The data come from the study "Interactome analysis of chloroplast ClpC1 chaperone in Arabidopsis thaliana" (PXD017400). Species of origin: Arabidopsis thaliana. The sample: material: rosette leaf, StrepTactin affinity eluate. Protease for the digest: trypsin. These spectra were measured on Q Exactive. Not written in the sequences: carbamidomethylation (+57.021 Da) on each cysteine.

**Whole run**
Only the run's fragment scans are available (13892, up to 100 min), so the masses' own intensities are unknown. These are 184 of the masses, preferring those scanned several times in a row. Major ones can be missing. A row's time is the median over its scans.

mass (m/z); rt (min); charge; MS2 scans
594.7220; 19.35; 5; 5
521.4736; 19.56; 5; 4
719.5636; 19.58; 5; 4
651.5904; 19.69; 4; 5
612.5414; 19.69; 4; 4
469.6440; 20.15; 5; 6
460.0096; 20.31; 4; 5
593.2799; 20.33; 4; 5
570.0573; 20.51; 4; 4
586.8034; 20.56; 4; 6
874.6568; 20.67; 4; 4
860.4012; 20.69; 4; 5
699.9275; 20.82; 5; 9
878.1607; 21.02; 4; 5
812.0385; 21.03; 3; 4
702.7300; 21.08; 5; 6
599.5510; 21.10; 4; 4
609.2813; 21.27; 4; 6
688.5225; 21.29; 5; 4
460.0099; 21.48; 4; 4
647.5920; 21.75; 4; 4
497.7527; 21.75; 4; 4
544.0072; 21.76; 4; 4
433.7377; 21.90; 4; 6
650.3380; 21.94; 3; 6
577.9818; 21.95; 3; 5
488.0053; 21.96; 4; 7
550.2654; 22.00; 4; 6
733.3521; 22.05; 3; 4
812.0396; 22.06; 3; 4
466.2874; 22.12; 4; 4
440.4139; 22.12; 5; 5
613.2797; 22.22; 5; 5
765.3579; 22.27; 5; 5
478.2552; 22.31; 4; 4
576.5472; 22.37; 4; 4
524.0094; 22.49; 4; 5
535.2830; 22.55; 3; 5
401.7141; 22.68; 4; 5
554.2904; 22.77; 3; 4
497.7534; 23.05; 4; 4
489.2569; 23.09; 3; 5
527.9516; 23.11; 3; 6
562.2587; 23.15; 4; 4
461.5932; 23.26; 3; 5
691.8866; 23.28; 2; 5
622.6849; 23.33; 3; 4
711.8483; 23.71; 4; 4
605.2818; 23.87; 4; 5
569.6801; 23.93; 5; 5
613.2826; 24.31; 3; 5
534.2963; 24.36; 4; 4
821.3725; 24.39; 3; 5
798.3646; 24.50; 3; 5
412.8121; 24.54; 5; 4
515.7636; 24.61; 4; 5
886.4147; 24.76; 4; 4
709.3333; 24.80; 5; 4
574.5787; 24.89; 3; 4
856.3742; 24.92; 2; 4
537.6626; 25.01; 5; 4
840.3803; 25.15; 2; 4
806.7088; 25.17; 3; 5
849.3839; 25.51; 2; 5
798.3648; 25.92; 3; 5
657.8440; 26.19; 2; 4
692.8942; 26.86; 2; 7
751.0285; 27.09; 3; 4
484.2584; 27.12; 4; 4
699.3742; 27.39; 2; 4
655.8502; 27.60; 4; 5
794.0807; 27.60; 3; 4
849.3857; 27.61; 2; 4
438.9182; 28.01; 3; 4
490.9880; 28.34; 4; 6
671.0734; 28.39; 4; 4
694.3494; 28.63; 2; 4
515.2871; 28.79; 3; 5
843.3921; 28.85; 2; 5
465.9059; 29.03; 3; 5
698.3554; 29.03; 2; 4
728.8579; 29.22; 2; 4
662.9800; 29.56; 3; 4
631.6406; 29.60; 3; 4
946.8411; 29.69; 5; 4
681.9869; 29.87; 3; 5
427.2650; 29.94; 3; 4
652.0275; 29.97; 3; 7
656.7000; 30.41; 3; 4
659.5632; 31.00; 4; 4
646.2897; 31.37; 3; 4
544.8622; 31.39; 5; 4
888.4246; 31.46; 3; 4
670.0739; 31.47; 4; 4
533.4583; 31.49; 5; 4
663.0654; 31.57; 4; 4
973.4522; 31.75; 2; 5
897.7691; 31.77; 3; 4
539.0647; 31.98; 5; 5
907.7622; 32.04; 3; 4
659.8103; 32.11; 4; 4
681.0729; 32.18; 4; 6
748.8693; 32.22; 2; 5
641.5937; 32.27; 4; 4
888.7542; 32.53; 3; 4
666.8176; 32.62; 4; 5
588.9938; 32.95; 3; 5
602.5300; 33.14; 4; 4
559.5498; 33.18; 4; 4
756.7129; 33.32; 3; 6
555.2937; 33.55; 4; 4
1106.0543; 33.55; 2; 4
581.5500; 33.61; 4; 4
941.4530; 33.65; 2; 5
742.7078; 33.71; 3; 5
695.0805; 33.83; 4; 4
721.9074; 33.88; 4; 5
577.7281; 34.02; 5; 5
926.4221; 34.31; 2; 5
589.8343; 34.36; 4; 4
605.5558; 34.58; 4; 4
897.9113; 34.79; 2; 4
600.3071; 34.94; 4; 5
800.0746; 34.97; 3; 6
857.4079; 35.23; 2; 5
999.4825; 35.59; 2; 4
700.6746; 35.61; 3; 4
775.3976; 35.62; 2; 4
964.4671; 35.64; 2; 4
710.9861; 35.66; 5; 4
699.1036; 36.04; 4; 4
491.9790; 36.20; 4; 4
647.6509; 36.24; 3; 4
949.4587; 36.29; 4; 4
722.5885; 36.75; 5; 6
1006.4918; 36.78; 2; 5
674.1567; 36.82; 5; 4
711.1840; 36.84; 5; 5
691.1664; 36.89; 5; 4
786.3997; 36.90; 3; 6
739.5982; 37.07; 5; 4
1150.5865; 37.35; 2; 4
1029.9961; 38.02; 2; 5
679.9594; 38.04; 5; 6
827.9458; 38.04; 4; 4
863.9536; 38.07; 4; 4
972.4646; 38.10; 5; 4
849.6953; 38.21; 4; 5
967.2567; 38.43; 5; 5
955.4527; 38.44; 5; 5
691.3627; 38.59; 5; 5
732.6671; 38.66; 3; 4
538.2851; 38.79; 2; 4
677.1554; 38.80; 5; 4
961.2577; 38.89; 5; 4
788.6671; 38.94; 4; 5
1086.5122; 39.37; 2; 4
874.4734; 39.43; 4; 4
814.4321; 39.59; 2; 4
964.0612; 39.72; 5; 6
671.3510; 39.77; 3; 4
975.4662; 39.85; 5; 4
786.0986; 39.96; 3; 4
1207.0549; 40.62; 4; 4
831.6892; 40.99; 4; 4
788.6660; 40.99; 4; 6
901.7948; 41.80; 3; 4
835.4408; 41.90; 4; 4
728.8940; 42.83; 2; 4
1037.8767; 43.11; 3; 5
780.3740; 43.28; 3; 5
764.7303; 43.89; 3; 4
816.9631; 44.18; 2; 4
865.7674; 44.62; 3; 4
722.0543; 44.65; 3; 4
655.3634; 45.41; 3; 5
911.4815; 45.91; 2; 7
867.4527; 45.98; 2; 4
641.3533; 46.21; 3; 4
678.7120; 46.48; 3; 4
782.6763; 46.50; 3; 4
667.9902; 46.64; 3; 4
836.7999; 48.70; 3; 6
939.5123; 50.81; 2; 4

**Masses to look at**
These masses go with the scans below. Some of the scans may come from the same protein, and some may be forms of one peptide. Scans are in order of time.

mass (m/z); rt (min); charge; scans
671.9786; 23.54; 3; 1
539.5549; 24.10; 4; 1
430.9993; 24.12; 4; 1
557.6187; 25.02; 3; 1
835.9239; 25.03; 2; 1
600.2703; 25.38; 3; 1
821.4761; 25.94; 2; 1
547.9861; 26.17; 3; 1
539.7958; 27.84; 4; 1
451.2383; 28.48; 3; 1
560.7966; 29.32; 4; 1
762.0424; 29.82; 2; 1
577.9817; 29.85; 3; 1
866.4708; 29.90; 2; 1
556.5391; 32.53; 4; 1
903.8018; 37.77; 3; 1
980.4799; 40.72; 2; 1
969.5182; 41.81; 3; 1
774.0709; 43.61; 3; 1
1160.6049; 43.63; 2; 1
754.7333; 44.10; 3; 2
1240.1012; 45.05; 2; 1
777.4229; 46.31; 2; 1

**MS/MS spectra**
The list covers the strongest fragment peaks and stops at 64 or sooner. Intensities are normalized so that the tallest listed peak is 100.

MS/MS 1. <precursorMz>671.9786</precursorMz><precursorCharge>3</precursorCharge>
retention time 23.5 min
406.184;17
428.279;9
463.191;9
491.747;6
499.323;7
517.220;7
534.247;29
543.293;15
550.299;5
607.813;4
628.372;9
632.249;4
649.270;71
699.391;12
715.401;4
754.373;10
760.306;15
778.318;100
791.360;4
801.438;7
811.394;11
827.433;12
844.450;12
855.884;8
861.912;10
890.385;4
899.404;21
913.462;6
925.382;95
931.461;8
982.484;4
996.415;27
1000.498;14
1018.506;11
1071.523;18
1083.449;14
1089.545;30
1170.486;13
Labelled peaks: {"406.18": "y_3+ +CGR(me)", "534.25": "y_4+ +Q", "649.27": "y_5+ +D", "778.32": "y_6+ +E", "925.38": "y_7+ +F", "463.19": "y_7++", "996.42": "y_8+ +A", "1083.45": "y_9+ +S", "1170.49": "y_10+ +S", "428.28": "b_4+", "499.32": "b_5+ +A", "628.37": "b_6+ +E", "715.40": "b_7+ +S", "844.45": "b_8+ +E", "931.46": "b_9+ +S", "1018.51": "b_10+ +S", "1089.55": "b_11+ +A", "517.22": "y_4-NH3+", "632.25": "y_5-NH3+", "760.31": "y_6-H2O+", "913.46": "b_9-H2O+", "1000.50": "b_10-H2O+", "1071.52": "b_11-H2O+"}
Candidates:
1. SKVLAESESSAFEDQCGR(me) | probable

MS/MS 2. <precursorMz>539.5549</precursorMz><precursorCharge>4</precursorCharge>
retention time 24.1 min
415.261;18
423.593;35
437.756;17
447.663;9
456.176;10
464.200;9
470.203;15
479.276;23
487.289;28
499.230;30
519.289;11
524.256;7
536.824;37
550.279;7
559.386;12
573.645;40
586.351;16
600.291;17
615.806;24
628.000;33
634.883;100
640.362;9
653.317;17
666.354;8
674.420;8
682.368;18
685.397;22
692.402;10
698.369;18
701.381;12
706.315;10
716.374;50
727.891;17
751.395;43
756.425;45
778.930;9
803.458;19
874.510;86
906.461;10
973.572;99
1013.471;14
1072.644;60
Labelled peaks: {"559.39": "y_5+", "674.42": "y_6+ +D", "803.46": "y_7+ +E", "874.51": "y_8+ +A", "437.76": "y_8++", "973.57": "y_9+ +V", "487.29": "y_9++", "1072.64": "y_10+ +V", "536.82": "y_10++", "586.35": "y_11++ +V", "634.88": "y_12++ +P", "423.59": "y_12+++", "692.40": "y_13++ +D", "756.43": "y_15++ +GA", "685.40": "y_20+++", "415.26": "b_4+", "701.38": "b_7+ +TQG"}
Candidates:
1. TTVITQGADPVVVAEDGKVKK | confident

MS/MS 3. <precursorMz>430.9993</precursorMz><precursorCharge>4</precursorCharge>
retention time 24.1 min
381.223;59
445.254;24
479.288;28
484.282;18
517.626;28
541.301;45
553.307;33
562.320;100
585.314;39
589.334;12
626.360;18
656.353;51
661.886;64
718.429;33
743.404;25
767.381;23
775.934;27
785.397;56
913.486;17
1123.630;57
Labelled peaks: {"381.22": "y_3+ +PHK", "585.31": "y_5+ +GF", "656.35": "y_6+ +A", "785.40": "y_7+ +E", "913.49": "y_8+ +K", "1123.63": "y_10+ +PL", "562.32": "y_10++", "626.36": "y_11++ +K", "661.89": "y_12++ +A", "718.43": "y_13++ +L", "479.29": "y_13+++", "775.93": "y_14++ +D", "517.63": "y_14+++", "541.30": "y_15+++ +A", "767.38": "y_7-H2O+", "553.31": "y_10-H2O++"}
Candidates:
1. VADLAKPLKEAGFPHK | confident

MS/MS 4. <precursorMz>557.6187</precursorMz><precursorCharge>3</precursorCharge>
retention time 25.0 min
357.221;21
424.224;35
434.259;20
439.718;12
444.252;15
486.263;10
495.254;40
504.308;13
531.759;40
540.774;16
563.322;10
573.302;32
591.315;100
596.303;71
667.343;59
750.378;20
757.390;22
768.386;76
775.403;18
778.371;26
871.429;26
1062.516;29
Labelled peaks: {"424.22": "y_3+ +YNK", "495.25": "y_4+ +A", "596.30": "y_5+ +T", "667.34": "y_6+ +A", "768.39": "y_7+ +T", "540.77": "y_10++ +PSQ", "444.25": "b_4+", "591.32": "b_5+ +F", "775.40": "b_7+ +PS", "750.38": "y_7-H2O+", "439.72": "y_8-H2O++", "1062.52": "y_10-H2O+", "531.76": "y_10-H2O++", "573.30": "b_5-H2O+", "757.39": "b_7-H2O+", "563.32": "a_5+"}
Candidates:
1. DKLSFPSQTATAYNK | confident

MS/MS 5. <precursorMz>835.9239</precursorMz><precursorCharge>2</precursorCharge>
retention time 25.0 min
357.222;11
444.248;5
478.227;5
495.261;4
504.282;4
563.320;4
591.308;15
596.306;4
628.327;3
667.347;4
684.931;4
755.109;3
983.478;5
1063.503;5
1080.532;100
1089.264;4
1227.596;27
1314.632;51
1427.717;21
The same neutral mass as scan 4, in a different charge state and at about the same time. Recurring here: that scan's b_4+, b_5+, y_4+, y_5+ and y_6+.
Labelled peaks: {"495.26": "y_4+", "596.31": "y_5+ +T", "667.35": "y_6+ +A", "983.48": "y_9+ +SQT", "1080.53": "y_10+ +P", "1227.60": "y_11+ +F", "1314.63": "y_12+ +S", "1427.72": "y_13+ +L", "444.25": "b_4+", "591.31": "b_5+ +F", "478.23": "y_4-NH3+", "1063.50": "y_10-NH3+", "563.32": "a_5+"}
Candidates:
1. DKLSFPSQTATAYNK | confident

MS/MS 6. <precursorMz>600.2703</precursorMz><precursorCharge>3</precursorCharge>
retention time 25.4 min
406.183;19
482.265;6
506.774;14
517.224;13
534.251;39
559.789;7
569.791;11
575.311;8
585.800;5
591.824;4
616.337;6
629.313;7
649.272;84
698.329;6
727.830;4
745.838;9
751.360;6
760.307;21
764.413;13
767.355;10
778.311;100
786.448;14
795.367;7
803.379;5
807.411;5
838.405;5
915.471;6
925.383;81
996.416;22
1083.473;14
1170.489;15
Against scan 1, the neutral mass is about 215.12 Da lighter. The peaks in common include that scan's y_3+, y_4+, y_5+, y_6+, y_7+, y_8+, y_9+ and y_10+. Moved by the same mass: scan 1's b_8+ to 629.31 (b_6+ here), b_10+ to 803.38 (b_8+ here).
Labelled peaks: {"406.18": "y_3+ +CGR(me)", "534.25": "y_4+ +Q", "649.27": "y_5+ +D", "778.31": "y_6+ +E", "925.38": "y_7+ +F", "996.42": "y_8+ +A", "1083.47": "y_9+ +S", "1170.49": "y_10+ +S", "629.31": "b_6+", "803.38": "b_8+ +SS", "517.22": "y_4-NH3+", "760.31": "y_6-H2O+", "482.27": "b_5-H2O+", "698.33": "b_7-H2O+"}
Candidates:
1. VLAESESSAFEDQCGR(me) | probable

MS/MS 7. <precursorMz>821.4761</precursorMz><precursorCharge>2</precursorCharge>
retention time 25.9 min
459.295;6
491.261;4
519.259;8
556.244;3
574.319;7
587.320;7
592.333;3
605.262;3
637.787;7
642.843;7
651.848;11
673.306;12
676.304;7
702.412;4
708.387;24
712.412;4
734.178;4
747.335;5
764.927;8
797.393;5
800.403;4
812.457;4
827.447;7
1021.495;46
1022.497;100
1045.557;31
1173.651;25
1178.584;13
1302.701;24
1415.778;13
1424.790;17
Labelled peaks: {"459.30": "y_5+", "574.32": "y_6+ +D", "702.41": "y_7+ +K", "1045.56": "y_10+ +DDL", "1173.65": "y_11+ +K", "587.32": "y_11++", "1302.70": "y_12+ +E", "651.85": "y_12++", "1415.78": "y_13+ +I", "708.39": "y_13++", "764.93": "y_14++ +L", "712.41": "b_6+", "827.45": "b_7+ +D", "592.33": "b_10++ +LKD", "1424.79": "b_13+ +VAA", "642.84": "y_12-H2O++", "812.46": "prec-H2O++"}
Candidates:
1. LLIEKDDLKDVAAAK | confident

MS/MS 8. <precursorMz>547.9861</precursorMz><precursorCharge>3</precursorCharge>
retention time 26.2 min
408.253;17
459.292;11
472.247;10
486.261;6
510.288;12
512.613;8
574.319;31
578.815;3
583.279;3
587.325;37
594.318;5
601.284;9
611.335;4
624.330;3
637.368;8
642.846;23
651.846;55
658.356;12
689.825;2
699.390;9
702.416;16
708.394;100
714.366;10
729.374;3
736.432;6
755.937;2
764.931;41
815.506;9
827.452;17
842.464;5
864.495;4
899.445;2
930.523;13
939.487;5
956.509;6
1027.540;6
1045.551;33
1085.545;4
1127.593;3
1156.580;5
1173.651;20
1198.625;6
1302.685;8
Same neutral mass as scan 7, in a different charge state and at about the same time. The peaks in common include that scan's y_7+, y_10+, y_11+, y_11++, y_12+, y_12++, y_13++ and y_14++.
Labelled peaks: {"459.29": "y_5+", "574.32": "y_6+ +D", "702.42": "y_7+ +K", "815.51": "y_8+ +L", "408.25": "y_8++", "930.52": "y_9+ +D", "1045.55": "y_10+ +D", "1173.65": "y_11+ +K", "587.33": "y_11++", "1302.69": "y_12+ +E", "651.85": "y_12++", "708.39": "y_13++ +I", "764.93": "y_14++ +L", "510.29": "y_14+++", "827.45": "b_7+", "1027.54": "y_10-H2O+", "578.82": "y_11-NH3++", "642.85": "y_12-H2O++", "699.39": "y_13-H2O++", "755.94": "y_14-H2O++"}
Candidates:
1. LLIEKDDLKDVAAAK | confident

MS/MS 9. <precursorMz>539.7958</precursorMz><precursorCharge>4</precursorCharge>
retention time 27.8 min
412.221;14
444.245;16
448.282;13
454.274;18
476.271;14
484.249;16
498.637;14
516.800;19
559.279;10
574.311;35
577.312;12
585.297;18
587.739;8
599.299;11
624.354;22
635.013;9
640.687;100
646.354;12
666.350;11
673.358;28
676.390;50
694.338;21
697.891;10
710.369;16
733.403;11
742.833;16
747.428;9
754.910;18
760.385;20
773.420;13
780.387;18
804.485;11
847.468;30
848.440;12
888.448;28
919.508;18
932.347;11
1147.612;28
Labelled peaks: {"476.27": "y_4+", "676.39": "y_6+ +SI", "804.49": "y_7+ +K", "919.51": "y_8+ +D", "516.80": "y_9++ +I", "1147.61": "y_10+ +D", "574.31": "y_10++", "754.91": "y_13++ +YVV", "847.47": "y_15++ +GK", "640.69": "y_17+++ +PE", "412.22": "int(PEGK)", "444.25": "int(IDKS)"}
Candidates:
1. VHPEGKYVVDIDKSIDITK | confident

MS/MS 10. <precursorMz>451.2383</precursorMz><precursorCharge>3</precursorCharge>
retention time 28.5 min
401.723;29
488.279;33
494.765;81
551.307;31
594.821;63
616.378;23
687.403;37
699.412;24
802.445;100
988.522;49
Labelled peaks: {"488.28": "y_4+", "616.38": "y_5+ +K", "802.45": "y_7+ +GE", "401.72": "y_7++", "988.52": "y_8+ +W", "494.77": "y_8++", "551.31": "y_9++ +L", "594.82": "y_10++ +S"}
Candidates:
1. YSLWGEKAEIR | confident

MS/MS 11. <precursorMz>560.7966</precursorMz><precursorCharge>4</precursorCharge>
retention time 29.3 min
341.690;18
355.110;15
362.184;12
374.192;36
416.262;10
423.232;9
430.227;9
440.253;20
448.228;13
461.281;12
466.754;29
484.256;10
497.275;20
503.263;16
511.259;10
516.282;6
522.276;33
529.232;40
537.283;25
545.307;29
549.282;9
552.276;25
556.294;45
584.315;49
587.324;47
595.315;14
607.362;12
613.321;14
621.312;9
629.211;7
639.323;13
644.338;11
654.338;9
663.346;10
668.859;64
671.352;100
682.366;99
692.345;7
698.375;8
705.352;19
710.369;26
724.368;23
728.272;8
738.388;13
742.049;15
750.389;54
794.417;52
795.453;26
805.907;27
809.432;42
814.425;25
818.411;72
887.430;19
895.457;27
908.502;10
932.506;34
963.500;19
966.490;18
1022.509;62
Labelled peaks: {"416.26": "y_3+ +LQR", "545.31": "y_4+ +E", "682.37": "y_5+ +H", "341.69": "y_5++", "795.45": "y_6+ +I", "932.51": "y_7+ +H", "466.75": "y_7++", "587.32": "y_9++ +LQ", "668.86": "y_10++ +Y", "750.39": "y_11++ +Y", "814.43": "y_12++ +Q", "613.32": "b_6+", "522.28": "y_8-NH3++", "805.91": "y_12-NH3++", "595.32": "b_6-H2O+", "724.37": "b_7-NH3+", "887.43": "b_8-NH3+", "556.29": "prec-H2O++++"}
Candidates:
1. QGEGLKQYYLQHIHELQR | confident
Apparently also in the isolation window: VGFFSSGPPAR [z=2] - y_6+ 584.32, y_7+ 671.35, y_8+ 818.41, y_10+ 1022.51

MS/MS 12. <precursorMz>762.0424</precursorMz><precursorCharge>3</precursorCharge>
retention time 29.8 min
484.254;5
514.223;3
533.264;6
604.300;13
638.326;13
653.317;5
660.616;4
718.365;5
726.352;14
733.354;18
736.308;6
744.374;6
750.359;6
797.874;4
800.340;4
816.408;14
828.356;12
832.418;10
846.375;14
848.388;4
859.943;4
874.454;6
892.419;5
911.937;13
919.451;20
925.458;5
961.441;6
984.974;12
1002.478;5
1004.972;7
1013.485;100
Labelled peaks: {"533.26": "y_4+", "604.30": "y_5+ +A", "733.35": "y_6+ +E", "832.42": "y_7+ +V", "919.45": "y_8+ +S", "797.87": "y_13++", "984.97": "y_16++ +FQV", "1013.49": "y_17++ +G", "726.35": "b_12++", "653.32": "y_11-H2O++", "1004.97": "y_17-NH3++"}
Candidates:
1. EKGFQVRDFEQSVEAQETR isolated at M+1 | probable

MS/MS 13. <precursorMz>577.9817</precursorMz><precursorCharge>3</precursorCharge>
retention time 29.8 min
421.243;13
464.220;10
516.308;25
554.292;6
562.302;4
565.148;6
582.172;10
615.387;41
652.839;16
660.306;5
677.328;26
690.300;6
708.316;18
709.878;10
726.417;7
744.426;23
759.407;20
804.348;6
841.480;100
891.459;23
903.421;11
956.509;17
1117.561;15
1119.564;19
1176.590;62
Labelled peaks: {"516.31": "y_4+", "615.39": "y_5+ +V", "744.43": "y_6+ +E", "841.48": "y_7+ +P", "421.24": "y_7++", "956.51": "y_8+ +D", "1119.56": "y_9+ +Y", "1176.59": "y_10+ +G", "652.84": "y_11++ +K", "709.88": "y_12++ +N", "759.41": "y_13++ +V", "891.46": "b_8+", "1117.56": "b_10+ +PE", "726.42": "y_6-H2O+"}
Candidates:
1. TLVNKGYDPEVIDIR | confident

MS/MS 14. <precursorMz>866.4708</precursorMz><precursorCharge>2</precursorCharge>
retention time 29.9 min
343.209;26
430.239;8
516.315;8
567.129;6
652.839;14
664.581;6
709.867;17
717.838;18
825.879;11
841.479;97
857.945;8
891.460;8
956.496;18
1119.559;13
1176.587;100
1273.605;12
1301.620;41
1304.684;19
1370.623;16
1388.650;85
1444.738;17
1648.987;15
The same neutral mass as scan 13, at another charge and at about the same time. Shared peaks include scan 13's b_8+, y_4+, y_7+, y_8+, y_9+, y_10+, y_11++ and y_12++.
Labelled peaks: {"516.32": "y_4+", "841.48": "y_7+ +PEV", "956.50": "y_8+ +D", "1119.56": "y_9+ +Y", "1176.59": "y_10+ +G", "1304.68": "y_11+ +K", "652.84": "y_11++", "709.87": "y_12++ +N", "891.46": "b_8+", "1444.74": "b_13+", "857.95": "prec-NH3++"}
Candidates:
1. TLVNKGYDPEVIDIR | confident

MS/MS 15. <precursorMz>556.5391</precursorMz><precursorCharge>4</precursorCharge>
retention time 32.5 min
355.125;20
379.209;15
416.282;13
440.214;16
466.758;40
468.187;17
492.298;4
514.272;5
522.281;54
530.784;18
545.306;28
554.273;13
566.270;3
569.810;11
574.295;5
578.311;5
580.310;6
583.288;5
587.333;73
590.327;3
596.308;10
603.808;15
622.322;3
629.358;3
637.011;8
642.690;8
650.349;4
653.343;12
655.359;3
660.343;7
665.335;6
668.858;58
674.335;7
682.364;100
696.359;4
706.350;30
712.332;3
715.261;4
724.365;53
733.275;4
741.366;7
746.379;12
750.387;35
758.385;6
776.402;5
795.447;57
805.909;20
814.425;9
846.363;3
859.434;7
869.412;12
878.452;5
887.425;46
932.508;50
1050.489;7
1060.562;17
Relative to scan 11, this peptide measures about 17.03 Da lighter. Shared peaks include that scan's y_5+, y_6+, y_7+, y_7++, y_9++, y_10++, y_11++ and y_12++.
Labelled peaks: {"545.31": "y_4+", "682.36": "y_5+ +H", "795.45": "y_6+ +I", "932.51": "y_7+ +H", "466.76": "y_7++", "1060.56": "y_8+ +Q", "530.78": "y_8++", "587.33": "y_9++ +L", "668.86": "y_10++ +Y", "750.39": "y_11++ +Y", "814.43": "y_12++ +Q", "878.45": "y_13++ +K", "642.69": "y_15+++ +GL", "355.13": "b_4+", "596.31": "b_6+ +LK", "724.37": "b_7+ +Q", "887.43": "b_8+ +Y", "1050.49": "b_9+ +Y", "665.34": "y_5-NH3+", "522.28": "y_8-NH3++", "660.34": "y_10-NH3++", "805.91": "y_12-NH3++", "706.35": "b_7-H2O+", "869.41": "b_8-H2O+", "859.43": "a_8+", "379.21": "int(LQH)", "583.29": "int(KQYY)"}
Candidates:
1. (pyro)-QGEGLKQYYLQHIHELQR | confident

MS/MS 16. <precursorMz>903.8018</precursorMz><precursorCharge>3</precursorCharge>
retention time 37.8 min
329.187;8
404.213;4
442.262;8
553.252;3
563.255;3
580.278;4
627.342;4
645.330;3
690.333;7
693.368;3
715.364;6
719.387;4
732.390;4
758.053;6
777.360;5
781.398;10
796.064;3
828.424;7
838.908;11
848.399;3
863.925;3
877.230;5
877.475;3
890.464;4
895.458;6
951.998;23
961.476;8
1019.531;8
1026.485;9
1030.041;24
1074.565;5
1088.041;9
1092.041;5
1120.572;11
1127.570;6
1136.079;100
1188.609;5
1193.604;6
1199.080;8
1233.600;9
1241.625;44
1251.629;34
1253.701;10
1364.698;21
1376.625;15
Labelled peaks: {"877.48": "y_8+", "781.40": "y_15++", "838.91": "y_16++ +N(deam)", "895.46": "y_17++ +I", "952.00": "y_18++ +L", "1030.04": "y_20++ +GV", "1136.08": "y_22++ +PD", "1241.63": "y_24++ +PN", "1127.57": "y_22-NH3++"}
Candidates:
1. NLPNPDGVLIN(deam)GRGWGGNTFTVQPGK | probable

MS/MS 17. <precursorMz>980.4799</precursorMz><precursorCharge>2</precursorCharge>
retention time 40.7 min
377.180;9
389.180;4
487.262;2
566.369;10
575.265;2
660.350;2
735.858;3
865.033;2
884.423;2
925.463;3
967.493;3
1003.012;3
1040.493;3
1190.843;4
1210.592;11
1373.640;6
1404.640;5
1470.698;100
Labelled peaks: {"487.26": "y_5+", "925.46": "y_8+ +YFQ", "1040.49": "y_9+ +D", "1210.59": "y_11+ +GI", "1373.64": "y_12+ +Y", "1470.70": "y_13+ +P", "735.86": "y_13++", "377.18": "b_3+ +VNY"}
Candidates:
1. VNYLPYGIDYFQGPTGR | probable

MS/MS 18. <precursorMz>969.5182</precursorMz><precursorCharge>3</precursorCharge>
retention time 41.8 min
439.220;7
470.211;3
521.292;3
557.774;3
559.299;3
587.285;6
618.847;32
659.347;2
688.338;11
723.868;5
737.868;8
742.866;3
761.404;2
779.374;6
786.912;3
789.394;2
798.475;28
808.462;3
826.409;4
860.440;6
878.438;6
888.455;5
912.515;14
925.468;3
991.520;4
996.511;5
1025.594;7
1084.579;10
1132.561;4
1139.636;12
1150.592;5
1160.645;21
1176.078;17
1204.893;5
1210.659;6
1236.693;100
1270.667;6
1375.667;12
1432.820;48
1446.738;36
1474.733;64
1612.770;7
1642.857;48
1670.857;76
Labelled peaks: {"798.48": "y_7+", "912.52": "y_8+ +N", "1025.59": "y_9+ +L", "1139.64": "y_10+ +N", "1236.69": "y_11+ +P", "618.85": "y_11++", "1432.82": "y_13+ +PV", "1160.65": "y_20++", "587.29": "b_6+", "1132.56": "b_10+", "1375.67": "b_12+ +EN", "688.34": "b_12++", "1474.73": "b_13+ +V", "737.87": "b_13++", "1670.86": "b_15+ +PV", "470.21": "b_5-H2O+", "1446.74": "a_13+", "1642.86": "a_15+"}
Candidates:
1. FGGPEVFELRENVPVPNLNPNEVLVK | probable

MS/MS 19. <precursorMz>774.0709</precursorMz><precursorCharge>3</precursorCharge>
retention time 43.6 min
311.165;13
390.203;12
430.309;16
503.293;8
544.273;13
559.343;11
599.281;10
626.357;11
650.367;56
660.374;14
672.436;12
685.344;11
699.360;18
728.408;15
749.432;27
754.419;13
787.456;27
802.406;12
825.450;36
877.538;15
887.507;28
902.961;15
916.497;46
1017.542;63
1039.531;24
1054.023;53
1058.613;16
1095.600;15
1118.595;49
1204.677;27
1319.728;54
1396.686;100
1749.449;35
Labelled peaks: {"430.31": "y_4+", "559.34": "y_5+ +E", "672.44": "y_6+ +I", "787.46": "y_7+ +D", "916.50": "y_8+ +E", "1017.54": "y_9+ +T", "1118.60": "y_10+ +T", "1396.69": "y_12+ +DY", "626.36": "b_7+", "754.42": "b_8+ +Q", "825.45": "b_9+ +A", "1039.53": "b_11+ +VD"}
Candidates:
1. ILAAGAEQAVDYTTEDIELAVK | confident

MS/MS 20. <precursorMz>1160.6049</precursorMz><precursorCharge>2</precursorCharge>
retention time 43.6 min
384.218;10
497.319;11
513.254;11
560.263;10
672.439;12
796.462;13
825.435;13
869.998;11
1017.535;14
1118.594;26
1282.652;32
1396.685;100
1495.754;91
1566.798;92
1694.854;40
The same neutral mass as scan 19, at another charge and at about the same time. The peaks in common include scan 19's b_9+, y_6+, y_9+, y_10+ and y_12+.
Labelled peaks: {"672.44": "y_6+", "1017.54": "y_9+ +TED", "1118.59": "y_10+ +T", "1396.69": "y_12+ +DY", "1495.75": "y_13+ +V", "1566.80": "y_14+ +A", "1694.85": "y_15+ +Q", "825.44": "b_9+"}
Candidates:
1. ILAAGAEQAVDYTTEDIELAVK | probable

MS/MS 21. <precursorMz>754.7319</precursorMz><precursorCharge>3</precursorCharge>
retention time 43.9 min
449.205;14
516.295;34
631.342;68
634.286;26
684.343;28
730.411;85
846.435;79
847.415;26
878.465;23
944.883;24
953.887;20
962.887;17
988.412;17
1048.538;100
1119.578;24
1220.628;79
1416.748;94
Labelled peaks: {"631.34": "y_5+", "730.41": "y_6+ +V", "1048.54": "y_9+ +GNF", "1119.58": "y_10+ +A", "1220.63": "y_11+ +T", "1416.75": "y_13+ +PV", "846.44": "b_8+", "449.21": "int(LDGY)"}
Candidates:
1. IVLDGYNAPVTAGNFVDLVER | probable

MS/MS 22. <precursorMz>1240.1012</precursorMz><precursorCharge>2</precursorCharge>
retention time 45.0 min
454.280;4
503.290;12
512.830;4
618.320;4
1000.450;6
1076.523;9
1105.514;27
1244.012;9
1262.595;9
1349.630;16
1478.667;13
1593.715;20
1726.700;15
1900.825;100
Labelled peaks: {"503.29": "y_5+", "618.32": "y_6+ +D", "1076.52": "y_10+", "1262.60": "y_11+ +W", "1349.63": "y_12+ +S", "1478.67": "y_13+ +E", "1593.72": "y_14+ +D", "1900.83": "y_17+ +GSY", "1000.45": "y_18++ +V", "1105.51": "y_20++ +PL"}
Candidates:
1. GLVPLVGSYDESWCQGLDGLASR | probable

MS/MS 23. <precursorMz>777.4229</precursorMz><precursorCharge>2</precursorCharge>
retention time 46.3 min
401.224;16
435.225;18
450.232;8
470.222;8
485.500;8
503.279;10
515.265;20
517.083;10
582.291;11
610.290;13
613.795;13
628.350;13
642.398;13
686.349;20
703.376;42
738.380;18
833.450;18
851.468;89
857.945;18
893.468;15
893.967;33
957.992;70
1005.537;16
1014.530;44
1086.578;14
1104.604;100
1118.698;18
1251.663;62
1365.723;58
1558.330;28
Labelled peaks: {"450.23": "y_4+", "703.38": "y_7+ +PGV", "610.29": "b_5+", "738.38": "b_6+ +K", "851.47": "b_7+ +I", "1005.54": "b_9+ +PG", "503.28": "b_9++", "1104.60": "b_10+ +V", "1251.66": "b_11+ +F", "1365.72": "b_12+ +N", "686.35": "y_7-NH3+", "833.45": "b_7-H2O+", "1086.58": "b_10-H2O+", "582.29": "a_5+"}
Candidates:
1. LADYFKIPGVFNLG | confident

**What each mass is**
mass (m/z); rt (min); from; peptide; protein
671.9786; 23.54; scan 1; SKVLAESESSAFEDQCGR(me); BCA2
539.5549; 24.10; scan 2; TTVITQGADPVVVAEDGKVKK; adenosine kinase (A0A7G2F5E9) (or a close relative)
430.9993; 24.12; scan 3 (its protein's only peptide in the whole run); VADLAKPLKEAGFPHK; PHOS34 (rests on one peptide)
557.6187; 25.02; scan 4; DKLSFPSQTATAYNK; At5g10770
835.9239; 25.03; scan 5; DKLSFPSQTATAYNK; At5g10770
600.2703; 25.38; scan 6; VLAESESSAFEDQCGR(me); BCA2
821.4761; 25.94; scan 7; LLIEKDDLKDVAAAK; BCA2
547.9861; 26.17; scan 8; LLIEKDDLKDVAAAK; BCA2
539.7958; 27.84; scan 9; VHPEGKYVVDIDKSIDITK; RPT6A (or a close relative)
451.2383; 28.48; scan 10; YSLWGEKAEIR; CLH1
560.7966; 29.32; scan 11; QGEGLKQYYLQHIHELQR; RPT6A
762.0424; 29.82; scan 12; EKGFQVRDFEQSVEAQETR isolated at M+1; VHA-C
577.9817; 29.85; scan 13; TLVNKGYDPEVIDIR; PDH-E1 BETA (or a close relative)
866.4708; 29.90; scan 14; TLVNKGYDPEVIDIR; PDH-E1 BETA (or a close relative)
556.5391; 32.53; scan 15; (pyro)-QGEGLKQYYLQHIHELQR; RPT6A
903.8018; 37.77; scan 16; NLPNPDGVLIN(deam)GRGWGGNTFTVQPGK; SKS4
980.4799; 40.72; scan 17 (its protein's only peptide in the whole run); VNYLPYGIDYFQGPTGR; At4g30140 (rests on one peptide)
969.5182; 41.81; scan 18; FGGPEVFELRENVPVPNLNPNEVLVK; Zinc-binding dehydrogenase, putative (Q8LBA4)
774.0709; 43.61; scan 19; ILAAGAEQAVDYTTEDIELAVK; Zinc-binding dehydrogenase, putative (Q8LBA4)
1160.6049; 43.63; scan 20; ILAAGAEQAVDYTTEDIELAVK; Zinc-binding dehydrogenase, putative (Q8LBA4)
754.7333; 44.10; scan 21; IVLDGYNAPVTAGNFVDLVER; CYP38
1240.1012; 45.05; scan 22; GLVPLVGSYDESWCQGLDGLASR; FBA1
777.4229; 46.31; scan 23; LADYFKIPGVFNLG; SKS4

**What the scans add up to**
- Scans 1, 6, 7 and 8: 3 peptides of Beta carbonic anhydrase 2, chloroplastic (BCA2, P42737). These scans cover residues 88-102 and 257-274 of its 331 residues.
- Scans 9, 11 and 15: 2 peptides of 26S proteasome regulatory subunit 8 homolog A (RPT6A, Q9C5U3). These scans cover residues 28-45 and 101-119 of its 419 residues. 1 of the peptides could also come from a close relative.
- Scans 16 and 23: 2 peptides of At4g22010 (SKS4, O65449). These scans cover residues 183-208 and 380-393 of its 541 residues.
- Scans 18, 19 and 20: 2 peptides of Zinc-binding dehydrogenase, putative (Q8LBA4). These scans cover residues 40-65 and 217-238 of its 366 residues.